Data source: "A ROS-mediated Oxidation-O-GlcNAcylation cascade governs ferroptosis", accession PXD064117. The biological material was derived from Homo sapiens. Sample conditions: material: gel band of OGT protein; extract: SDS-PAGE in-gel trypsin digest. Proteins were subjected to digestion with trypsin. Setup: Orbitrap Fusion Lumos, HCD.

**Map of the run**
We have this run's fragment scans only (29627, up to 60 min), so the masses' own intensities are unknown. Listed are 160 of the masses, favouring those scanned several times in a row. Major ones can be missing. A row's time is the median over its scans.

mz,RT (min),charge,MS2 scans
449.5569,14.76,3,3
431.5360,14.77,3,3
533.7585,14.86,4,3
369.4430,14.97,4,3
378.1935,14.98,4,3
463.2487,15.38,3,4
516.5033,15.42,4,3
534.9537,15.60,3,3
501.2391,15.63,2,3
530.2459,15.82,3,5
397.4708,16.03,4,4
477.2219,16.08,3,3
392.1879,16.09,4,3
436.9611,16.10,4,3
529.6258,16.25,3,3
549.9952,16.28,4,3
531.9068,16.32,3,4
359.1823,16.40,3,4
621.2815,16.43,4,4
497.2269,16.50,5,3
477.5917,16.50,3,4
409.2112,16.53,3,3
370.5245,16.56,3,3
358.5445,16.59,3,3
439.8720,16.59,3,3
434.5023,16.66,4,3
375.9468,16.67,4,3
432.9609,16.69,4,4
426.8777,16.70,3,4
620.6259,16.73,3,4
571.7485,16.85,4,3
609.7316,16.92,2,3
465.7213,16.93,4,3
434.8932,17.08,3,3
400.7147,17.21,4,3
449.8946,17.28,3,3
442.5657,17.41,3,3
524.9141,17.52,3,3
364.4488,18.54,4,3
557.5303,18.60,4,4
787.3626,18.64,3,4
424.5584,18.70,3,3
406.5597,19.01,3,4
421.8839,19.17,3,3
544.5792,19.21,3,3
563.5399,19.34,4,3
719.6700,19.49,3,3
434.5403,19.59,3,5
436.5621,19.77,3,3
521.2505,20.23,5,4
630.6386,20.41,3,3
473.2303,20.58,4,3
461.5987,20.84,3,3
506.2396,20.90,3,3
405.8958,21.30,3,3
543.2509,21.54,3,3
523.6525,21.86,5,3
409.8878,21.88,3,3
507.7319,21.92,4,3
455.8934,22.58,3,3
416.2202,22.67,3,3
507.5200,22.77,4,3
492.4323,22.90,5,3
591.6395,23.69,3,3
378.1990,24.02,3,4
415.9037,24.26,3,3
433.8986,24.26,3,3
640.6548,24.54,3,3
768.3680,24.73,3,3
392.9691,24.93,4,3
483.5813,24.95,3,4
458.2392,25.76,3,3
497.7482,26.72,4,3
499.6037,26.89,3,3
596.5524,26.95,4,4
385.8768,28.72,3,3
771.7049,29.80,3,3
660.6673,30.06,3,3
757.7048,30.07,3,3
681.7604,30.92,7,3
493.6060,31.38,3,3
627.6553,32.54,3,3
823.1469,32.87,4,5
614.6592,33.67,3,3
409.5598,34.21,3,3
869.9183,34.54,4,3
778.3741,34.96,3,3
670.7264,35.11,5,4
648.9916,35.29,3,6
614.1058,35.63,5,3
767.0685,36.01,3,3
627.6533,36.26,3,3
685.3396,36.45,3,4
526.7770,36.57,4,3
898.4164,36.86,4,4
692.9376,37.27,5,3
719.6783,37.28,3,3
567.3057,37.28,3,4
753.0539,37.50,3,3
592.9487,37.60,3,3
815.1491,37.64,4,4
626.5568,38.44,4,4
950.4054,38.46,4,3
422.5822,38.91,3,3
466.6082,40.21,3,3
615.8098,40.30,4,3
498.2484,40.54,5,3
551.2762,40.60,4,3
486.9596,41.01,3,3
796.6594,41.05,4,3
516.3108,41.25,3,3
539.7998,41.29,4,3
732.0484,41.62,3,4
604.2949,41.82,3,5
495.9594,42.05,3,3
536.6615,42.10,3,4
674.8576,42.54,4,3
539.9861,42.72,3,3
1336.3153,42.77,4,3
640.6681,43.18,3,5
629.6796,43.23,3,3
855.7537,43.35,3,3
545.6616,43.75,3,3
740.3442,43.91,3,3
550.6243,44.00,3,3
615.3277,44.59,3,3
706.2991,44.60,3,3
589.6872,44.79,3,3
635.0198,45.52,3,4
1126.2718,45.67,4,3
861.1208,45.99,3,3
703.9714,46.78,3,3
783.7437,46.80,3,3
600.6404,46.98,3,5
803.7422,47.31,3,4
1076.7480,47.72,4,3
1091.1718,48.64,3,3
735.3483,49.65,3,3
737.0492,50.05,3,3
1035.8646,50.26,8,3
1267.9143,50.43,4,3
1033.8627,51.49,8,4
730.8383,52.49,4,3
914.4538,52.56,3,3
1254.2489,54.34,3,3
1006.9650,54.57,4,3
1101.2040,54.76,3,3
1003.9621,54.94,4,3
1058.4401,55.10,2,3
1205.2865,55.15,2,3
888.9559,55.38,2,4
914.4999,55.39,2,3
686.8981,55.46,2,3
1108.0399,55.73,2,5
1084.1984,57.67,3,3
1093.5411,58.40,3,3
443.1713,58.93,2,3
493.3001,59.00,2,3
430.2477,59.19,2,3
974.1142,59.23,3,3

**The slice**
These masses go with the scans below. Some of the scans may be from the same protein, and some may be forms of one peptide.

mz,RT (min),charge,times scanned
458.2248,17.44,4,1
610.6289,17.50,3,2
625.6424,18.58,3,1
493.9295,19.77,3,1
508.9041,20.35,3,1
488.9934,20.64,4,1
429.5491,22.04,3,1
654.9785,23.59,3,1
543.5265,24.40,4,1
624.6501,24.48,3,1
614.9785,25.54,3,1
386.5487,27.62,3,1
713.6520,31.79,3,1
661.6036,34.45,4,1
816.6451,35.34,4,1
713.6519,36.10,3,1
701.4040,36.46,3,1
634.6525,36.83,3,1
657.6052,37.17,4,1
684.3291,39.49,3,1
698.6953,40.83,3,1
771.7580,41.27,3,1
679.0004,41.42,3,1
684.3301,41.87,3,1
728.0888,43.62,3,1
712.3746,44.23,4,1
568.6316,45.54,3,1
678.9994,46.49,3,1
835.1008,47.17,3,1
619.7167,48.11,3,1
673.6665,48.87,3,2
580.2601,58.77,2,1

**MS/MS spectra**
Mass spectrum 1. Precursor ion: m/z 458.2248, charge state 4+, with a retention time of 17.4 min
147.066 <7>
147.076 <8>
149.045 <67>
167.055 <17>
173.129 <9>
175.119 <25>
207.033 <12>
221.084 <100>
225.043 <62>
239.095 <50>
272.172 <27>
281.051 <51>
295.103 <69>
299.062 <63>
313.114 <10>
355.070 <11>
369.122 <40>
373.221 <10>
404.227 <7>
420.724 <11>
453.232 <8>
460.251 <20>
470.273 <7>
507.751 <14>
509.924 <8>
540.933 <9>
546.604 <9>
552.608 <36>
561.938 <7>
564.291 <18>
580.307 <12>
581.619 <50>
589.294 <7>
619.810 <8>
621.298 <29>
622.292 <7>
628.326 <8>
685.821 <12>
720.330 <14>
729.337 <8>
Identified fragments: 175.119 y1, 272.172 y2, 373.221 y3, 460.251 y4, 589.294 y5, 507.751 y9 2+, 564.291 y10 2+, 628.326 y11 2+, 552.608 y14 3+, 581.619 y15 3+, 621.298 b11 2+, 685.821 b12 2+, 729.337 b13 2+, 619.810 y11-NH3 2+, 720.330 b13-H2O 2+, 147.076 a2
Ranking:
1. SSERDQLRPGDESTPR, 99%
Protein: Capping protein-inhibiting regulator of actin dynamics (CRACD, Q6ZU35)

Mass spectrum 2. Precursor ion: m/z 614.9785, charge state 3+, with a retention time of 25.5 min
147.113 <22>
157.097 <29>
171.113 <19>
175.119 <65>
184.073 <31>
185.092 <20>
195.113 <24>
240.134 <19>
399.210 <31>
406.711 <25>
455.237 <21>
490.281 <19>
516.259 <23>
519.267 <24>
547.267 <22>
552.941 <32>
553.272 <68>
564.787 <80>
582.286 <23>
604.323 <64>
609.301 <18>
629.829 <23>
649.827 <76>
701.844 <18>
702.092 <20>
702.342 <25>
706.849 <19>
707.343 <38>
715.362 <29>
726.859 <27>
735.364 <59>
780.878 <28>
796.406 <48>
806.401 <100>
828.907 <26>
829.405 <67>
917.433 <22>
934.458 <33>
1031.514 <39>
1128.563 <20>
Identified fragments: 175.119 y1, 490.281 y4, 604.323 y5, 735.364 y6, 806.401 y7, 934.458 y8, 1031.514 y9, 516.259 y9 2+, 1128.563 y10, 564.787 y10 2+, 715.362 b6, 406.711 b7 2+, 455.237 b8 2+, 519.267 b9 2+, 917.433 y8-NH3, 240.134 b2-H2O, 185.092 b3-H2O 2+, 609.301 precursor-NH3 3+, 195.113 int PP
Ranking:
1. KEEKAEPPQAMNALMR, 99%
Protein: Interleukin enhancer-binding factor 3 (ILF3, Q12906)

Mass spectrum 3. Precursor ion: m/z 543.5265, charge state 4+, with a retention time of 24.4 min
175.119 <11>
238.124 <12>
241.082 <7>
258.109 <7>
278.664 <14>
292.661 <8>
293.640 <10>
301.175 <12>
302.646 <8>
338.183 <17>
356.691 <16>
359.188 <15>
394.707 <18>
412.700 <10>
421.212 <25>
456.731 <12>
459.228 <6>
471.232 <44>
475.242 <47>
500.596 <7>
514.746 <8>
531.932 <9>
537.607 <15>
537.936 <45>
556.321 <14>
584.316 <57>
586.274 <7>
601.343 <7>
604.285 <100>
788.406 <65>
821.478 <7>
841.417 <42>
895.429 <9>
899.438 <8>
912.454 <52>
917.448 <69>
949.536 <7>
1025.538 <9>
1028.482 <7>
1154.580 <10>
Identified fragments: no assignments
Ranking: none found
A peptide near this m/z would explain some peaks: ERGQLQEAIEHYR, charge 3, m/z 543.61; its peaks: 175.119 y1, 338.183 y2, 471.232 b4, 475.242 y3, 584.316 b5, 604.285 y4, 788.406 y6, 841.417 b7, 912.454 b8, 917.448 y7, 1025.538 b9, 1154.580 b10

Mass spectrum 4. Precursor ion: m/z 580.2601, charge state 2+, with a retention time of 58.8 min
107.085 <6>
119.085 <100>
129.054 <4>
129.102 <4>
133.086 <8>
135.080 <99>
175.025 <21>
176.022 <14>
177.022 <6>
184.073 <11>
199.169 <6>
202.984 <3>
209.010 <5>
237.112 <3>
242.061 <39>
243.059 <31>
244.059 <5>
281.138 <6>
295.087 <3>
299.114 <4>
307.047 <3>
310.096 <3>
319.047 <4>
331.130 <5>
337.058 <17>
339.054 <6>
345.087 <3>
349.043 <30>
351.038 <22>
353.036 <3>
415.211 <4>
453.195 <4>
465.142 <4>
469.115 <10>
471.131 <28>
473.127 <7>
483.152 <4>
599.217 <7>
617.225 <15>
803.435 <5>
Identified fragments: 453.195 y3
Ranking:
1. DYESLVM[+15.9949]MR, 35%
2. DYESLVMM[+15.9949]R, 25%
3. something unlisted, 40%
The fragments leave the site open.
Protein: DnaJ homolog subfamily C member 17 (DNAJC17, Q9NVM6), if the peptide is right

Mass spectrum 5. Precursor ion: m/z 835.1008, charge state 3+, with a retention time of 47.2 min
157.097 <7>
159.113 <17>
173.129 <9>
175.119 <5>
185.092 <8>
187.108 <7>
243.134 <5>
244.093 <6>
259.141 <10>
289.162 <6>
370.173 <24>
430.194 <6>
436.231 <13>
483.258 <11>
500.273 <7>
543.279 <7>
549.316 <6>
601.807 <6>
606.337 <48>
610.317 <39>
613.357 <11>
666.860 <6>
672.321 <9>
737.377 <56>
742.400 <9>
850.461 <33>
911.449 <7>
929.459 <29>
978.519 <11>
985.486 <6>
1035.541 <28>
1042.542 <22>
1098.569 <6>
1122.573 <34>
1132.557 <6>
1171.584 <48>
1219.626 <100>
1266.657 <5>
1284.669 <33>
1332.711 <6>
Identified fragments: 175.119 y1, 289.162 y2, 436.231 y3, 549.316 y4, 606.337 y5, 737.377 y6, 850.461 y7, 978.519 y8, 1035.541 y9, 1122.573 y10, 1219.626 y11, 610.317 y11 2+, 1332.711 y12, 666.860 y12 2+, 187.108 b2, 430.194 b4, 543.279 b5, 672.321 b6, 929.459 b8, 1042.542 b9, 1171.584 b10, 1284.669 b11, 601.807 y11-NH3 2+, 911.449 b8-H2O, 1266.657 b11-H2O, 159.113 a2, 157.097 int PS-CO, 185.092 int PS, 243.134 int LE, 244.093 int DQ, 370.173 int PSGQ, 483.258 int PSGQL, 500.273 int LEKE
Ranking:
1. SVDQLEKEIELPSGQLMGLFNR, 99%
Protein: RNA cytidine acetyltransferase (NAT10, Q9H0A0)

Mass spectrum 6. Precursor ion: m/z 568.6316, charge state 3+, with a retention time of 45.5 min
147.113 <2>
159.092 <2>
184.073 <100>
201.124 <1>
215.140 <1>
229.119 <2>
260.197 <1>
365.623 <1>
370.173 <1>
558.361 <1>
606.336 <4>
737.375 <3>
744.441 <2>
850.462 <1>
Compared with scan 5, this peptide measures about 799.41 Da lighter. Shared peaks include that scan's y5, y6 and y7.
Identified fragments: 606.336 y5, 737.375 y6, 850.462 y7, 215.140 a2
Ranking:
1. EIELPSGQLMGLFNR, 60%
2. something unlisted, 40%
Protein: RNA cytidine acetyltransferase (NAT10, Q9H0A0), if the peptide is right

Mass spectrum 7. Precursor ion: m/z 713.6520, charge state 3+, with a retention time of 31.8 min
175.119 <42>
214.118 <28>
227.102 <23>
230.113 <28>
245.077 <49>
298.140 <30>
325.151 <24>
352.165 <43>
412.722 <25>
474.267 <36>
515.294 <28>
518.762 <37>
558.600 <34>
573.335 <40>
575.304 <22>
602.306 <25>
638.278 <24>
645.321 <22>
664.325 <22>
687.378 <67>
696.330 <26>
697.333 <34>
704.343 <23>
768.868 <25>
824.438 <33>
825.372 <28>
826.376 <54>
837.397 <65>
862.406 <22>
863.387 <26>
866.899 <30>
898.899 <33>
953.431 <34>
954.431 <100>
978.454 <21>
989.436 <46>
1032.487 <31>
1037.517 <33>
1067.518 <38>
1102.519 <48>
Identified fragments: 515.294 y4, 862.406 y7, 863.387 y14 2+, 898.899 y15 2+, 866.899 y15-CH4SO 2+, 954.431 y16-NH3 2+, 325.151 b3-H2O
Ranking:
1. [+42.0106]-ATQADLMELDM[+15.9949]AM[+15.9949]EPDRK, 35%
2. [+42.0106]-ATQADLM[+15.9949]ELDMAM[+15.9949]EPDRK, 25%
3. something unlisted, 40%
The fragments leave the site open.
Protein: Catenin beta-1 (CTNNB1, P35222), if the peptide is right
Further peaks fit a co-eluting peptide: FGFLHEEELPDHNVAVER, charge 3, m/z 713.35; its peaks: 175.119 y1, 352.165 b3, 474.267 y4, 573.335 y5, 602.306 b5, 687.378 y6, 824.438 y7, 989.436 b8, 1102.519 b9

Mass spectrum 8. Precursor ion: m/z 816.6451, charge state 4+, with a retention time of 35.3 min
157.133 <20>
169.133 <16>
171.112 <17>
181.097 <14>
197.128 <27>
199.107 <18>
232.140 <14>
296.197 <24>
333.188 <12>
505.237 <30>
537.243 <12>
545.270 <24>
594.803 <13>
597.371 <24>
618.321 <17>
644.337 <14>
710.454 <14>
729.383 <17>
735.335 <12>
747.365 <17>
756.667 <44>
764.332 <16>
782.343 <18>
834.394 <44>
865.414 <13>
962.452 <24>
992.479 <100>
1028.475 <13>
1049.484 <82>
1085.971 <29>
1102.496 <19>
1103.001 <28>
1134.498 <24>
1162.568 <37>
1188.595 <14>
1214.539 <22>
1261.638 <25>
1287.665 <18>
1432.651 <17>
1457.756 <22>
Identified fragments: 232.140 y2, 1085.971 y18 2+, 1134.498 y19 2+, 756.667 y19 3+, 597.371 b6, 710.454 b7, 1102.496 y19-CH4SO 2+, 1103.001 y19-CH4SO 2+ isotope
Ranking:
1. KVQVAALQASPPLDQDDRAFEVM[+15.9949]DEFDGR, 60%
2. something unlisted, 40%
Protein: Tight junction protein 2 (TJP2, Q9UDY2), if the peptide is right

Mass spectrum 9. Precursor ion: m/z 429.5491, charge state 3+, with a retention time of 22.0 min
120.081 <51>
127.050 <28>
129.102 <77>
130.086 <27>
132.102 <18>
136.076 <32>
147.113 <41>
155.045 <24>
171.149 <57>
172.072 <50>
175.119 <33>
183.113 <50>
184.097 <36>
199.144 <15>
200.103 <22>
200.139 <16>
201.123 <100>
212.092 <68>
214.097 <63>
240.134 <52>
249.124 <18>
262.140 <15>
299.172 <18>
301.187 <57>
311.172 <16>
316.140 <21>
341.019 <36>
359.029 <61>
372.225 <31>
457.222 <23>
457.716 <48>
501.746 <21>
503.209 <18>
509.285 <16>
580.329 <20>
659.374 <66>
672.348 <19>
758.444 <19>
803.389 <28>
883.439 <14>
Identified fragments: 147.113 y1, 301.187 y3, 372.225 y4, 509.285 y5, 672.348 y6, 803.389 y7, 501.746 y9 2+, 172.072 b2, 129.102 y1-H2O, 130.086 y1-NH3, 457.716 y8-NH3 2+, 155.045 b2-NH3, 299.172 int NIA, 503.209 int MYHA, 136.076 Imm-Y
Ranking:
1. GNIAQMYHAPGK, 99%
Protein: Periodic tryptophan protein 2 homolog (PWP2, Q15269)

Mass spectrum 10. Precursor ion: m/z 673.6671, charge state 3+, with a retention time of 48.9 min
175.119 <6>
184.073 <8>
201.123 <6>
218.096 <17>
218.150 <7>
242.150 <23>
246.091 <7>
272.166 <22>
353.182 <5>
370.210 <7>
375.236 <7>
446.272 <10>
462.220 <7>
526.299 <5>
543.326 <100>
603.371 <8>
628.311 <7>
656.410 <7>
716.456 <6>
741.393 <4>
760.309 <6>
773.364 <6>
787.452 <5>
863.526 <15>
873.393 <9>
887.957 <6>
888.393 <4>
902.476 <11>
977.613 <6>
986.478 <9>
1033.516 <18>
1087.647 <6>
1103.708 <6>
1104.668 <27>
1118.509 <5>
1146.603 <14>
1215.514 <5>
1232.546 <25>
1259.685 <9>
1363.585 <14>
Identified fragments: 175.119 y1, 375.236 y3, 446.272 y4, 543.326 y5, 272.166 y5 2+, 656.410 y6, 787.452 y7, 902.476 y8, 1033.516 y9, 1146.603 y10, 1259.685 y11, 246.091 b2, 760.309 b6, 873.393 b7, 986.478 b8, 1232.546 b10, 1363.585 b11, 526.299 y5-NH3, 1215.514 b10-NH3, 218.096 a2, 201.123 int IS
Ranking:
1. NMVDYHLIMDMIPAISR, 99%
Protein: RNA cytidine acetyltransferase (NAT10, Q9H0A0)

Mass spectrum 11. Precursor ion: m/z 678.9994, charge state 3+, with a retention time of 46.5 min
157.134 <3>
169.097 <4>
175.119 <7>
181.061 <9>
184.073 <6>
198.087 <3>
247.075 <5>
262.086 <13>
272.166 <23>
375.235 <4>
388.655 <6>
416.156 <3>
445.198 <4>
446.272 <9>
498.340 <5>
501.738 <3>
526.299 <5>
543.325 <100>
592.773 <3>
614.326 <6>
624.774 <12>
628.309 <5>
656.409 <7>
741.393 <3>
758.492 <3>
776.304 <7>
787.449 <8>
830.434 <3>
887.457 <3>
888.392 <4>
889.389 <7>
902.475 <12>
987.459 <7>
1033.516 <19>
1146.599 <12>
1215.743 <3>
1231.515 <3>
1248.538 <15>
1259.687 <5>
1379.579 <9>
Against scan 10, this peptide measures about 16.00 Da heavier. Recurring here: scan 10's y5, y5 2+, y6, y7, y8, y9, y10 and y11. Moved by the same mass: that scan's b2 to 262.086, b6 to 776.304, b7 to 889.389, b10 to 1248.538, b11 to 1379.579.
Identified fragments: 175.119 y1, 375.235 y3, 446.272 y4, 543.325 y5, 272.166 y5 2+, 656.409 y6, 787.449 y7, 902.475 y8, 1033.516 y9, 1146.599 y10, 1259.687 y11, 887.457 y15 2+, 262.086 b2, 776.304 b6, 388.655 b6 2+, 889.389 b7, 445.198 b7 2+, 501.738 b8 2+, 1248.538 b10, 624.774 b10 2+, 1379.579 b11, 526.299 y5-NH3, 198.087 b2-CH4SO, 1231.515 b10-NH3, 169.097 int PA, 247.075 int MD, 416.156 int DYH
Ranking:
1. NM[+15.9949]VDYHLIMDMIPAISR, 99%
Protein: RNA cytidine acetyltransferase (NAT10, Q9H0A0)

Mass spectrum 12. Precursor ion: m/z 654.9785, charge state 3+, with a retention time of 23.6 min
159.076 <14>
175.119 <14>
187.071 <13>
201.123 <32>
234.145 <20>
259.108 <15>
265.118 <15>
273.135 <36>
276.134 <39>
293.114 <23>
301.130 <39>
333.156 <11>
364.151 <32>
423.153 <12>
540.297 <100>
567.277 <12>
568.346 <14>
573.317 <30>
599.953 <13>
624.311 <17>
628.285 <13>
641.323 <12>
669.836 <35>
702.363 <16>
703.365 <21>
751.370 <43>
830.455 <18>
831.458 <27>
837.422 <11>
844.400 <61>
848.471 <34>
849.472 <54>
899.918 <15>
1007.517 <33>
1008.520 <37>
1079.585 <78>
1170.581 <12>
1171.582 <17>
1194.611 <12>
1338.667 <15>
Identified fragments: 568.346 y5, 1079.585 y9, 540.297 y9 2+, 1194.611 y10, 641.323 y11 2+, 1338.667 y12, 669.836 y12 2+, 751.370 y13 2+, 844.400 y15 2+, 276.134 b2, 333.156 b3, 259.108 b2-NH3, 159.076 int GE-CO, 187.071 int GE, 265.118 int EY-CO, 293.114 int EY, 423.153 int YGSD
Ranking:
1. FQGEYGSDPEERPPNLK, 99%
Protein: U3 small nucleolar RNA-associated protein 25 homolog (UTP25, Q68CQ4)

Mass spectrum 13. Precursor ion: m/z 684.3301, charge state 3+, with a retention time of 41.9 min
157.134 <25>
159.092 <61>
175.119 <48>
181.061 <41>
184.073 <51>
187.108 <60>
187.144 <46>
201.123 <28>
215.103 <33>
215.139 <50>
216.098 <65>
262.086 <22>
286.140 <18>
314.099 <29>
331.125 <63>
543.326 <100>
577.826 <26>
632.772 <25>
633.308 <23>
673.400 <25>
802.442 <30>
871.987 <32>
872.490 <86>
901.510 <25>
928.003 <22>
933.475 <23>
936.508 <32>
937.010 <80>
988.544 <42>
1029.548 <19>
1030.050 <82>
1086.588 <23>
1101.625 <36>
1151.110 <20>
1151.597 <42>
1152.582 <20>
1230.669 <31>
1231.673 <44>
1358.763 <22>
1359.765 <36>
Against scan 11, this peptide measures about 15.99 Da heavier. Shared peaks include scan 11's b2, y1 and y5. Moved by the same mass, divided by the ion's charge: scan 11's b10 2+ to 632.772.
Identified fragments: 175.119 y1, 543.326 y5, 262.086 b2, 632.772 b10 2+
Ranking:
1. NM[+15.9949]VDYHLIM[+15.9949]DMIPAISR, 80%
2. NM[+15.9949]VDYHLIMDM[+15.9949]IPAISR, 5%
The fragments leave the site open.
Protein: RNA cytidine acetyltransferase (NAT10, Q9H0A0)
Further peaks fit a co-eluting peptide: SQDVELWEGEVVKELSVEEQIKR, charge 4, m/z 683.11; its peaks: 216.098 b2, 331.125 b3, 673.400 y5, 802.442 y6, 901.510 y7, 988.544 y8, 1101.625 y9, 1230.669 y10, 1358.763 y11

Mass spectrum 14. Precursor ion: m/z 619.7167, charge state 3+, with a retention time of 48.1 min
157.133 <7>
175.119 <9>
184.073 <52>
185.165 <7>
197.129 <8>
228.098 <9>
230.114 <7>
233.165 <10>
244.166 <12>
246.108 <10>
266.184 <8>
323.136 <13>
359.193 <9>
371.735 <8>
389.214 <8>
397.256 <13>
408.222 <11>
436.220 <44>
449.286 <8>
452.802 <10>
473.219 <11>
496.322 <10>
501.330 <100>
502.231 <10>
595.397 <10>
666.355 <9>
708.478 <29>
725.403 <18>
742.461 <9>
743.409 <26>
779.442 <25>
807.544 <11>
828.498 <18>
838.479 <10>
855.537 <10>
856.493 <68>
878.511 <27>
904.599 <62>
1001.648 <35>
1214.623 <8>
Identified fragments: 397.256 y3, 496.322 y4, 595.397 y5, 708.478 y6, 807.544 y7, 904.599 y8, 452.802 y8 2+, 1001.648 y9, 501.330 y9 2+, 743.409 b6, 856.493 b7, 742.461 y13-NH3 2+, 725.403 b6-H2O, 838.479 b7-H2O, 828.498 a7, 197.129 int PV, 449.286 int LVVH, 502.231 int DLWS
Ranking:
1. KLDLWSLPPVLVVHLK, 99%
Protein: Ubiquitin carboxyl-terminal hydrolase 15 (USP15, Q9Y4E8)

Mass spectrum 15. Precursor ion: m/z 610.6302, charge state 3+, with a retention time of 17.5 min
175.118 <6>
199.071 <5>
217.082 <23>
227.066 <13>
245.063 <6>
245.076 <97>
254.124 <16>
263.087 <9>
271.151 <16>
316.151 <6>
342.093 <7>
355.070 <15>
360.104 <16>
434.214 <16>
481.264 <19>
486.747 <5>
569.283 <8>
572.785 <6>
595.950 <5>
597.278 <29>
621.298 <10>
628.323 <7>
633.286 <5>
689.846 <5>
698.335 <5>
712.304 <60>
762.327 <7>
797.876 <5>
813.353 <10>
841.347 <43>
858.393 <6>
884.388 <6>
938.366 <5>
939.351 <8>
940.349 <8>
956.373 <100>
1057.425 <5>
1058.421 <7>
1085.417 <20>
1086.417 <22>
Same neutral mass as scan 1, at another charge and at about the same time. Shared peaks include that scan's b11 2+, y1 and y11 2+.
Identified fragments: 175.118 y1, 858.393 y8, 628.323 y11 2+, 486.747 b8 2+, 621.298 b11 2+
Ranking:
1. SSERDQLRPGDESTPR, 90%
Protein: Capping protein-inhibiting regulator of actin dynamics (CRACD, Q6ZU35)

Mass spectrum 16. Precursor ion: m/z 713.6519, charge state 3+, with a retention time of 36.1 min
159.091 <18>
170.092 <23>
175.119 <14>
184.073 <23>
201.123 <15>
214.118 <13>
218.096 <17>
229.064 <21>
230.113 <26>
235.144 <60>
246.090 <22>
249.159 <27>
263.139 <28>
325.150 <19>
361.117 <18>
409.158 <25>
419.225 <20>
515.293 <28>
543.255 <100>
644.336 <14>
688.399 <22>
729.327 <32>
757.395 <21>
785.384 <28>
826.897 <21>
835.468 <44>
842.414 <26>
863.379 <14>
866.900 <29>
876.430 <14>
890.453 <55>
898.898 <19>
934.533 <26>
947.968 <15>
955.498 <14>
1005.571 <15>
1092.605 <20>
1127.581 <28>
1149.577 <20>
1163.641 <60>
Identified fragments: 515.293 y4, 644.336 y5, 863.379 y14 2+, 898.898 y15 2+, 866.900 y15-CH4SO 2+, 325.150 b3-H2O
Ranking:
1. [+42.0106]-ATQADLMELDM[+15.9949]AM[+15.9949]EPDRK, 25%
2. [+42.0106]-ATQADLM[+15.9949]ELDM[+15.9949]AMEPDRK, 20%
3. [+42.0106]-ATQADLM[+15.9949]ELDMAM[+15.9949]EPDRK, 10%
4. something unlisted, 45%
The fragments leave the site open.
Protein: Catenin beta-1 (CTNNB1, P35222), if the peptide is right
Further peaks fit a co-eluting peptide: NMDPLNDNVATLLHQSSDR, charge 3, m/z 714.01; its peaks: 175.119 y1, 246.090 b2, 361.117 b3, 729.327 y6, 842.414 y7, 955.498 y8, 1127.581 y10

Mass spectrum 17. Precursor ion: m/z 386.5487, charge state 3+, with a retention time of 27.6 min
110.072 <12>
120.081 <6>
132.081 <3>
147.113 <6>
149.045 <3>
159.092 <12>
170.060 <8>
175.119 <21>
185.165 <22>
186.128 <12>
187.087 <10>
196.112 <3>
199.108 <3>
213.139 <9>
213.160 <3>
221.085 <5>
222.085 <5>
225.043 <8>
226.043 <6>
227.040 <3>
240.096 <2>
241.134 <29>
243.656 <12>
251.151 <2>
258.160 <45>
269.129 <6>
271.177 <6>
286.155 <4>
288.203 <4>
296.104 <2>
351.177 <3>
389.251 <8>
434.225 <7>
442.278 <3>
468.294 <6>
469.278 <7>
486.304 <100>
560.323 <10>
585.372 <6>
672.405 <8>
Identified fragments: 147.113 y1, 434.225 y4, 351.177 b3, 110.072 Imm-H, 120.081 Imm-F
Ranking:
1. NVHLFITGEK, 90%
Protein: U3 small nucleolar RNA-associated protein 25 homolog (UTP25, Q68CQ4)

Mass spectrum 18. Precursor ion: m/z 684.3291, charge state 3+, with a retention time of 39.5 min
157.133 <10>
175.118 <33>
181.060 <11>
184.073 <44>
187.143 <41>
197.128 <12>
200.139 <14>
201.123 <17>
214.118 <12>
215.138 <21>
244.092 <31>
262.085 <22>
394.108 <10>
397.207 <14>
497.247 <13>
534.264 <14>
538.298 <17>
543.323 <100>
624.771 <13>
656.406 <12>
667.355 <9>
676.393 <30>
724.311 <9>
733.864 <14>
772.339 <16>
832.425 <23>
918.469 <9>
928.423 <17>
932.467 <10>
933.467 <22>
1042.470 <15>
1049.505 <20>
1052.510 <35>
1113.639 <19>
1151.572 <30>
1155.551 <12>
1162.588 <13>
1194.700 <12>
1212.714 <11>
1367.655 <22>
Relative to scan 11, this peptide measures about 15.99 Da heavier. The peaks in common include scan 11's b2, b10 2+, y1, y5 and y6. Moved by the same mass: scan 11's y8 to 918.469, y9 to 1049.505, y10 to 1162.588.
Identified fragments: 175.118 y1, 543.323 y5, 656.406 y6, 918.469 y8, 1049.505 y9, 1162.588 y10, 262.085 b2, 624.771 b10 2+, 394.108 int MDM[+15.9949]
Ranking:
1. NM[+15.9949]VDYHLIMDM[+15.9949]IPAISR, 99%
Protein: RNA cytidine acetyltransferase (NAT10, Q9H0A0)
Further peaks fit a co-eluting peptide: GADLNLVDSLGYNALHYSK, charge 3, m/z 684.01; its peaks: 244.092 b3, 397.207 y3, 534.264 y4, 832.425 y7, 1052.510 y9, 1367.655 y12

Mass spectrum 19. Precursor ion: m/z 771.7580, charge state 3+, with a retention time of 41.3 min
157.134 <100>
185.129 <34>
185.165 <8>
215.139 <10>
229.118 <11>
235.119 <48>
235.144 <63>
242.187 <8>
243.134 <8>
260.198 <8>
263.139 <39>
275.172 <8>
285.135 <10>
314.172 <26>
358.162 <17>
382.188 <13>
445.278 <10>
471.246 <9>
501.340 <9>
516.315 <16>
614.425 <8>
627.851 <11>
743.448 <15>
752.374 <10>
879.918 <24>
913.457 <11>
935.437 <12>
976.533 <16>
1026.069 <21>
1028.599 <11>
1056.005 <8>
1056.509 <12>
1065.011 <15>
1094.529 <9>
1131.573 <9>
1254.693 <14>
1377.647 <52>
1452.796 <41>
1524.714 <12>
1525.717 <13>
Identified fragments: 275.172 y2, 501.340 y4, 614.425 y5, 1028.599 y9, 1254.693 y11, 627.851 y11 2+, 1452.796 y13, 976.533 y17 2+, 1026.069 y18 2+, 263.139 b2, 235.144 a2, 358.162 int VEE, 471.246 int VEEL
Ranking:
1. VYVEELKPTPEGDLEILLQK, 90%
Protein: Beta-lactoglobulin (LGB, P02754, Bos taurus), a common contaminant

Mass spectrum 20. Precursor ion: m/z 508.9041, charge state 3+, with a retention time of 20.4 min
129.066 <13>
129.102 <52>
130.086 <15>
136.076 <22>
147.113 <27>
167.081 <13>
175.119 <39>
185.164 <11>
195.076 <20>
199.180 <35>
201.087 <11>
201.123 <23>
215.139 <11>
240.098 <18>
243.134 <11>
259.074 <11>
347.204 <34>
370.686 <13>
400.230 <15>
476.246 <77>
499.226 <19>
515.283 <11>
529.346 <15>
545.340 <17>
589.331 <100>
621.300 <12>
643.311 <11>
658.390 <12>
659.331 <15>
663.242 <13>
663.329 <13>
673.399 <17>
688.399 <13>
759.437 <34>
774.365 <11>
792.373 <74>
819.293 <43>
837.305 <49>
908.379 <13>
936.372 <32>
Identified fragments: 175.119 y1, 347.204 y3, 476.246 y4, 589.331 y5, 688.399 y6, 663.242 b5, 837.305 b7, 936.372 b8, 819.293 b7-H2O, 908.379 a8, 201.087 int EA, 215.139 int LE-CO, 243.134 int LE
Ranking:
1. ERM[+15.9949]DDSSVLEATR, 99%
Protein: Isoform 1 of PALM2-AKAP2 fusion protein (PALM2AKAP2, Q9Y2D5-3) (or a close relative)

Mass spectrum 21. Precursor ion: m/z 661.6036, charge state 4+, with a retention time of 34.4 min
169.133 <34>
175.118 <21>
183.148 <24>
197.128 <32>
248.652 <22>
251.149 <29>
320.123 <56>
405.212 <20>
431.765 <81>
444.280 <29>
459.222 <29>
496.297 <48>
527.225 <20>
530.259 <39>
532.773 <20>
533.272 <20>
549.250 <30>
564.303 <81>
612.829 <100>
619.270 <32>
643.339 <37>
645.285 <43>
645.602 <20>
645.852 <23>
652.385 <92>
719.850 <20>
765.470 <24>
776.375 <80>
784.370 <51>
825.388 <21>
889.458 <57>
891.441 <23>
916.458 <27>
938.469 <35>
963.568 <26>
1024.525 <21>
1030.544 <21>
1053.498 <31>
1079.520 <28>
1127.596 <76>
Identified fragments: 175.118 y1, 496.297 y4, 248.652 y4 2+, 652.385 y6, 765.470 y7, 431.765 y8 2+, 963.568 y9, 251.149 b2, 527.225 b4, 825.388 b7, 938.469 b8, 1053.498 b9, 719.850 b12 2+, 784.370 b13 2+, 891.441 b15 2+, 645.602 precursor-CH4SO 4+, 645.852 precursor-CH4SO 4+ isotope
Ranking:
1. HLM[+15.9949]ELNALDKQEELTPLGVHLAR, 99%
Protein: ATP-dependent DNA/RNA helicase DHX36 (DHX36, Q9H2U1)

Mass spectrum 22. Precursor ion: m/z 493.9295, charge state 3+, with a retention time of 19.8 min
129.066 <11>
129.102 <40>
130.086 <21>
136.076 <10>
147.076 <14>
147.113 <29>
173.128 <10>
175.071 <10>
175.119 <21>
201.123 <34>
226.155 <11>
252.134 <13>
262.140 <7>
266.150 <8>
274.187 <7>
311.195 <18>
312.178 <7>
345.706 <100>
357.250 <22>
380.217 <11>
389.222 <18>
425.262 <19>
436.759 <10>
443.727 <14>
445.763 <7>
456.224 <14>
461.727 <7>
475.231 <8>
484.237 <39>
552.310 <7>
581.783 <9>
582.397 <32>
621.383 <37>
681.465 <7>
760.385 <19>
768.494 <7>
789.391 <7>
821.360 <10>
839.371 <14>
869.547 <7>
Identified fragments: 147.113 y1, 357.250 y3, 582.397 y5, 681.465 y6, 768.494 y7, 869.547 y8, 552.310 y10 2+, 175.071 b2, 129.102 y1-H2O, 130.086 y1-NH3, 147.076 a2
Ranking:
1. SSTTSM[+15.9949]TSVPKPLK, 99%
Protein: 26S proteasome non-ATPase regulatory subunit 2 (PSMD2, Q13200)

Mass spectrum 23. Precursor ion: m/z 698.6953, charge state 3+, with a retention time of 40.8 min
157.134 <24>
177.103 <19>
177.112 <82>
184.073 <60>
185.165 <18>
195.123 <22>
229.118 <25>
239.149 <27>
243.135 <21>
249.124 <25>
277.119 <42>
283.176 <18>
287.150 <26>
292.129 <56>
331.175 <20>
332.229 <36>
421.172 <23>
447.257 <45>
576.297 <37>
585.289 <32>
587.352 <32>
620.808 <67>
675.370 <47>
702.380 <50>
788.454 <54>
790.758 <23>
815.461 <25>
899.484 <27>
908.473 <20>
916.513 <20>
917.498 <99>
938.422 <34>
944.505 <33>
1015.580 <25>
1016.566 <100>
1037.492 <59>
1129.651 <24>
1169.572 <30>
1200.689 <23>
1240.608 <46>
Identified fragments: no assignments
Ranking: none found
A peptide near this m/z would explain some peaks: SGFEPASLKEEVGEEAIVELVENGKK, charge 4, m/z 697.86; its peaks: 292.129 b3, 332.229 y3, 421.172 b4, 916.513 y8, 1015.580 y9

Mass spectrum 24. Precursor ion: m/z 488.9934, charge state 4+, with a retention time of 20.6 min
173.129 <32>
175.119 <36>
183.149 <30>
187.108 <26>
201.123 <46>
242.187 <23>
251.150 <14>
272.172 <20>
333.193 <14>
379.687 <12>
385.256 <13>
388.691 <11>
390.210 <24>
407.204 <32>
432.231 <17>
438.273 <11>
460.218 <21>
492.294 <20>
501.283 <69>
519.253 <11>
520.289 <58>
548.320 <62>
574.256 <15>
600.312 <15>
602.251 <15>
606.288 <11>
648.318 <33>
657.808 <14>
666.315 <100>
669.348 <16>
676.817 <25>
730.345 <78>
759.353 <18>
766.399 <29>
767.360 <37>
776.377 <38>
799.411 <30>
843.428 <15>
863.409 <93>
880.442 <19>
Identified fragments: no assignments
Ranking: none found
A peptide near this m/z would explain some peaks: RSYLTPVRDEESESQR, charge 4, m/z 488.74; its peaks: 175.119 y1, 390.210 y3, 407.204 b3, 519.253 y4, 520.289 b4, 606.288 y5

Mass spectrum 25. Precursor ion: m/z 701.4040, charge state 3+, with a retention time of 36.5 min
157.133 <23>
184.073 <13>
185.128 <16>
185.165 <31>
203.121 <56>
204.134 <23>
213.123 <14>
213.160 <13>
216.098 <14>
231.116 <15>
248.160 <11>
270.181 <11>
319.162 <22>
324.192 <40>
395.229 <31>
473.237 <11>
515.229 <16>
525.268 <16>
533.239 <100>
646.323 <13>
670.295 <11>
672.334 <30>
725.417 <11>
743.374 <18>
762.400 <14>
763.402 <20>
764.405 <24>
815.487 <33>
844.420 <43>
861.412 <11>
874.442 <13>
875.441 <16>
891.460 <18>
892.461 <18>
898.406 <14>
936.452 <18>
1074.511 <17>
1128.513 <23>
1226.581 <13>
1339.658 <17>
Identified fragments: 815.487 y15 2+, 216.098 b2, 473.237 b4, 762.400 b7-H2O, 763.402 b7-NH3
Ranking:
1. NTKEPPLSLTIHLTSPVVR, 60%
2. something unlisted, 40%
Protein: Interleukin enhancer-binding factor 3 (ILF3, Q12906), if the peptide is right

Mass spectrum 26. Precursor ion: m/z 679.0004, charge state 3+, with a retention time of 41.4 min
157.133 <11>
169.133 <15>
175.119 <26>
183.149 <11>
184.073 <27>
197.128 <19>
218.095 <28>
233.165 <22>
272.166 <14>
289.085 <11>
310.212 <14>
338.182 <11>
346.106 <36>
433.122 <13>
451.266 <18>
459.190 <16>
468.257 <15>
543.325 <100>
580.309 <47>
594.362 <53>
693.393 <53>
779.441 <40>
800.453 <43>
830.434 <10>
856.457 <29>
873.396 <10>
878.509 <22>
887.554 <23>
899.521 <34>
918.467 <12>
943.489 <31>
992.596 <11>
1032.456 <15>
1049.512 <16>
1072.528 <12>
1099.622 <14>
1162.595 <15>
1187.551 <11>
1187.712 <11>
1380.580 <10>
Same precursor as scan 11, but 5 min earlier. A modification may sit on another residue here, which would move the fragments between the two sites. The peaks in common include scan 11's y1, y5 and y5 2+.
Identified fragments: 175.119 y1, 543.325 y5, 272.166 y5 2+, 918.467 y8, 1049.512 y9, 1162.595 y10, 873.396 b7, 218.095 a2
Ranking:
1. NMVDYHLIMDM[+15.9949]IPAISR, 85%
2. something unlisted, 15%
Protein: RNA cytidine acetyltransferase (NAT10, Q9H0A0)

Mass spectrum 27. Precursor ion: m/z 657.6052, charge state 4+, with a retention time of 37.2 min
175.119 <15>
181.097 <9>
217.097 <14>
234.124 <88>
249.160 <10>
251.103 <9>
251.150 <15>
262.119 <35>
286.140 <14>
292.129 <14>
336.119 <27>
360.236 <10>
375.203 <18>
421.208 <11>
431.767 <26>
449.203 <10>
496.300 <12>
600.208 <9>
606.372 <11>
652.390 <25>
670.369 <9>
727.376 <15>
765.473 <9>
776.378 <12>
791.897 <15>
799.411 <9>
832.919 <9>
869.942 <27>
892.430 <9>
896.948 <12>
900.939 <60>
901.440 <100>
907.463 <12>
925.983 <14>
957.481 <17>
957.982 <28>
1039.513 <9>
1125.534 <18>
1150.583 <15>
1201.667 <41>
Compared with scan 21, this peptide measures about 15.99 Da lighter. Shared peaks include that scan's b2, y1, y4, y6, y7 and y8 2+. Shifted by that mass, divided by the ion's charge: that scan's b13 2+ to 776.378.
Identified fragments: 175.119 y1, 496.300 y4, 652.390 y6, 765.473 y7, 431.767 y8 2+, 251.150 b2, 776.378 b13 2+, 832.919 b14 2+
Ranking:
1. HLMELNALDKQEELTPLGVHLAR, 90%
Protein: ATP-dependent DNA/RNA helicase DHX36 (DHX36, Q9H2U1)
Further peaks fit a co-eluting peptide: NFIGDYIGM[+15.9949]EEHPELQQFVGKR, charge 4, m/z 656.57; its peaks: 262.119 b2, 360.236 y3, 375.203 b3, 606.372 y5, 1201.667 y10

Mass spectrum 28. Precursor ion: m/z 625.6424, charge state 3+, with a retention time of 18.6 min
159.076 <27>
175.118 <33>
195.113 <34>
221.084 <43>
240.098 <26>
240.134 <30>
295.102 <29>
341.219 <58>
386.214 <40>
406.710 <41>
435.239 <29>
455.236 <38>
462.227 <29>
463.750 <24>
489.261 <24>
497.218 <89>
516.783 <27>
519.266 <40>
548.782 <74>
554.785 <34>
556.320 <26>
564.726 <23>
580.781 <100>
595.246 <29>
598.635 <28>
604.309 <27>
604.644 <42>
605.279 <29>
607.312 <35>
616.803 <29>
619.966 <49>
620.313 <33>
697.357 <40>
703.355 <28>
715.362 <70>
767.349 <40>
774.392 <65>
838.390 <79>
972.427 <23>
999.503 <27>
Relative to scan 2, the neutral mass is about 31.99 Da heavier. The peaks in common include scan 2's b6, b7 2+, b8 2+, b9 2+ and y1. Shifted by that mass, divided by the ion's charge: scan 2's y6 to 767.349, y7 to 838.390, y10 2+ to 580.781.
Identified fragments: 175.118 y1, 435.239 y3, 620.313 y5, 767.349 y6, 838.390 y7, 580.781 y10 2+, 715.362 b6, 406.710 b7 2+, 455.236 b8 2+, 519.266 b9 2+, 554.785 b10 2+, 556.320 y5-CH4SO, 703.355 y6-CH4SO, 774.392 y7-CH4SO, 999.503 y9-CH4SO, 548.782 y10-CH4SO 2+, 240.134 b2-H2O, 697.357 b6-H2O, 604.309 precursor-CH4SO 3+, 619.966 precursor-NH3 3+, 195.113 int PP, 604.644 precursor-CH4SO 3+ isotope
Ranking:
1. KEEKAEPPQAM[+15.9949]NALM[+15.9949]R, 98%
Protein: Interleukin enhancer-binding factor 3 (ILF3, Q12906)

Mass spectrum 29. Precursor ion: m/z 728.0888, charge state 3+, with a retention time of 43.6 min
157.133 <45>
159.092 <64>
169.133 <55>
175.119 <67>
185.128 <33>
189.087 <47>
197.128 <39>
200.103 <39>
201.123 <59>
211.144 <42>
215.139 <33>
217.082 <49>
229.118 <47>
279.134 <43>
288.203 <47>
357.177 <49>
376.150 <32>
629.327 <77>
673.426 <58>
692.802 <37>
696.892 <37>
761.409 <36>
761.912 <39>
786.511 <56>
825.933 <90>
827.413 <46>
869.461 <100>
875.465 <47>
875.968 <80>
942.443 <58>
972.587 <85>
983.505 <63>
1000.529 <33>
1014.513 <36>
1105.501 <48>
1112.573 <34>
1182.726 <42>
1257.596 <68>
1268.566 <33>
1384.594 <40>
Identified fragments: 673.426 y6, 786.511 y7, 972.587 y8, 1182.726 y10, 215.139 b2, 1000.529 b9, 197.128 b2-H2O, 983.505 b9-NH3, 159.092 Imm-W
Ranking:
1. LTEKVETAQPLWITLALQK, 90%
Protein: Capping protein-inhibiting regulator of actin dynamics (CRACD, Q6ZU35)
Further peaks fit a co-eluting peptide: VEQIAAIAQELNELDYYDSHNVNTR, charge 4, m/z 727.10; its peaks: 175.119 y1, 229.118 b2, 357.177 b3, 827.413 y7, 942.443 y8, 1105.501 y9, 1268.566 y10

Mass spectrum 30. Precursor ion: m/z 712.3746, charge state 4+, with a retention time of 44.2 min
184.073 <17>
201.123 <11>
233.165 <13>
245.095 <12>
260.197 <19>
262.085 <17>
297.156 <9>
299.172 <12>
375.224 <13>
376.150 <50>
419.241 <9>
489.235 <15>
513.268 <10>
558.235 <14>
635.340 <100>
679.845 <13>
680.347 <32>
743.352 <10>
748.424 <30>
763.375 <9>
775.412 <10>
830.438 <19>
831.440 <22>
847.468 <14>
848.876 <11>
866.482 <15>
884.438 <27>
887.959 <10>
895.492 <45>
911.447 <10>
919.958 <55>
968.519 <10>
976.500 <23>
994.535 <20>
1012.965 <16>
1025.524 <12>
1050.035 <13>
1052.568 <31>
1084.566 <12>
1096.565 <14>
Identified fragments: 260.197 y2, 375.224 y3, 635.340 y5, 748.424 y6, 895.492 y7, 968.519 y16 2+, 1052.568 y18 2+, 262.085 b2, 743.352 b7, 911.447 b9, 763.375 b14 2+, 884.438 b16 2+, 919.958 b17 2+, 976.500 b18 2+, 1050.035 b19 2+, 201.123 int LS, 297.156 int PAQ, 376.150 int PYD, 489.235 int LPYD
Ranking:
1. NM[+15.9949]GKPAQPALSREELEALFLPYDLK, 90%
Protein: RNA cytidine acetyltransferase (NAT10, Q9H0A0)

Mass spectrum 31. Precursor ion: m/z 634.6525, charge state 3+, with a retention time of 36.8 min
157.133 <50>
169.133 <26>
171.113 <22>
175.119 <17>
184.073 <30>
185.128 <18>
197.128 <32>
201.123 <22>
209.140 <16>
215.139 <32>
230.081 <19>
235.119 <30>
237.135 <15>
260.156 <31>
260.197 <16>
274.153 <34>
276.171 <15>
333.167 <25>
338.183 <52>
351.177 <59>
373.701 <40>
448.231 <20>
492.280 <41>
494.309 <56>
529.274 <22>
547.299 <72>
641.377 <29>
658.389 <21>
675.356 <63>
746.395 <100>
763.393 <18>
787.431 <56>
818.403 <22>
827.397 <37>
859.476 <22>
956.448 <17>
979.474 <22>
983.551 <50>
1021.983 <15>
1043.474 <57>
Identified fragments: 827.397 y7, 956.448 y8, 1043.474 y9, 237.135 b2, 351.177 b3, 448.231 b4, 547.299 b5, 274.153 b5 2+, 675.356 b6, 338.183 b6 2+, 746.395 b7, 373.701 b7 2+, 859.476 b8, 201.123 y2-H2O, 979.474 y9-CH4SO, 333.167 b3-H2O, 529.274 b10-H2O 2+, 209.140 a2, 157.133 int AL-CO, 169.133 int PV-CO, 185.128 int AL, 197.128 int PV, 276.171 int FK
Ranking:
1. HVNPVQALSEFKAM[+15.9949]DSI, 99%
Protein: Catenin alpha-1 (CTNNA1, P35221)

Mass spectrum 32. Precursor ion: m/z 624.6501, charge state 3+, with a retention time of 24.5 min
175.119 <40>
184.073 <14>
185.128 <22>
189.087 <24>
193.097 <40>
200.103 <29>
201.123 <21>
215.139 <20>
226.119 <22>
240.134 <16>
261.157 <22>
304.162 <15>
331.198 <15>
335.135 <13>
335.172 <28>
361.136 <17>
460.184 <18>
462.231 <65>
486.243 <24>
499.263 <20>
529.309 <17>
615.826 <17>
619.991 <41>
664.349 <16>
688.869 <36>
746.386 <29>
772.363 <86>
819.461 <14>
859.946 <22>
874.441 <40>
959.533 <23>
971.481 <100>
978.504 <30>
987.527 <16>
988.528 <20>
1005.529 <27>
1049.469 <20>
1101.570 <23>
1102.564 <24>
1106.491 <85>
Identified fragments: 175.119 y1, 529.309 y4, 971.481 y8, 486.243 y8 2+, 664.349 y12 2+, 189.087 b2, 361.136 b4
Ranking:
1. STGDIAGTVVPETN[+0.9840]KEPR, 85%
2. something unlisted, 15%
Protein: Tight junction protein 2 (TJP2, Q9UDY2)

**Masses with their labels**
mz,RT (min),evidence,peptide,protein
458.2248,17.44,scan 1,SSERDQLRPGDESTPR,CRACD
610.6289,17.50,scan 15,SSERDQLRPGDESTPR,CRACD
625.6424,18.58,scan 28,KEEKAEPPQAM[+15.9949]NALM[+15.9949]R,ILF3
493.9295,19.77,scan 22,SSTTSM[+15.9949]TSVPKPLK,PSMD2
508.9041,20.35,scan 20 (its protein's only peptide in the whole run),ERM[+15.9949]DDSSVLEATR,PALM2AKAP2 (or a close relative) (rests on one peptide)
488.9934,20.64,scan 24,not assigned,-
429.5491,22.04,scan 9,GNIAQMYHAPGK,PWP2
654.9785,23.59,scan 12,FQGEYGSDPEERPPNLK,UTP25
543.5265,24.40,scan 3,not assigned,-
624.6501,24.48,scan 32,STGDIAGTVVPETN[+0.9840]KEPR,TJP2
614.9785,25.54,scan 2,KEEKAEPPQAMNALMR,ILF3
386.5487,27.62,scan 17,NVHLFITGEK,UTP25
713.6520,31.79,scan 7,[+42.0106]-ATQADLMELDM[+15.9949]AM[+15.9949]EPDRK (only a guess),"CTNNB1, if the peptide is right"
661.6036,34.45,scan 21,HLM[+15.9949]ELNALDKQEELTPLGVHLAR,DHX36
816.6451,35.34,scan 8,KVQVAALQASPPLDQDDRAFEVM[+15.9949]DEFDGR (uncertain),"TJP2, if the peptide is right"
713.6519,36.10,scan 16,[+42.0106]-ATQADLMELDM[+15.9949]AM[+15.9949]EPDRK (only a guess),"CTNNB1, if the peptide is right"
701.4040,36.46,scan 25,NTKEPPLSLTIHLTSPVVR (uncertain),"ILF3, if the peptide is right"
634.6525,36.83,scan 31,HVNPVQALSEFKAM[+15.9949]DSI,CTNNA1
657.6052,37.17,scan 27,HLMELNALDKQEELTPLGVHLAR,DHX36
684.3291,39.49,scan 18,NM[+15.9949]VDYHLIMDM[+15.9949]IPAISR,NAT10
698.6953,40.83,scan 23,not assigned,-
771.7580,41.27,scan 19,VYVEELKPTPEGDLEILLQK,"LGB of Bos taurus, a contaminant"
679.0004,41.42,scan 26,NMVDYHLIMDM[+15.9949]IPAISR,NAT10
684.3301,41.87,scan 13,NM[+15.9949]VDYHLIM[+15.9949]DMIPAISR (site uncertain),NAT10
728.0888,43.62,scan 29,LTEKVETAQPLWITLALQK,CRACD
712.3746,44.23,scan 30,NM[+15.9949]GKPAQPALSREELEALFLPYDLK,NAT10
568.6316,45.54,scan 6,EIELPSGQLMGLFNR (uncertain),"NAT10, if the peptide is right"
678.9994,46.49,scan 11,NM[+15.9949]VDYHLIMDMIPAISR,NAT10
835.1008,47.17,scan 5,SVDQLEKEIELPSGQLMGLFNR,NAT10
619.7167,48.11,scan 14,KLDLWSLPPVLVVHLK,USP15
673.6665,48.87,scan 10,NMVDYHLIMDMIPAISR,NAT10
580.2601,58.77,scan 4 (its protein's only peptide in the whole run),DYESLVM[+15.9949]MR (only a guess),"DNAJC17, if the peptide is right (rests on one peptide)"

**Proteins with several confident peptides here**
- Scans 1, 15 and 29: 2 peptides of Capping protein-inhibiting regulator of actin dynamics (CRACD, Q6ZU35). These scans cover residues 685-700 and 1078-1096 of its 1233 residues.
- Scans 5, 10, 11, 13, 18, 26 and 30: 3 peptides of RNA cytidine acetyltransferase (NAT10, Q9H0A0). These scans cover residues 799-823, 831-847 and 876-897 of its 1025 residues. Scan 6 may belong here too.
- Scans 12 and 17: 2 peptides of U3 small nucleolar RNA-associated protein 25 homolog (UTP25, Q68CQ4). These scans cover residues 392-408 and 747-756 of its 756 residues.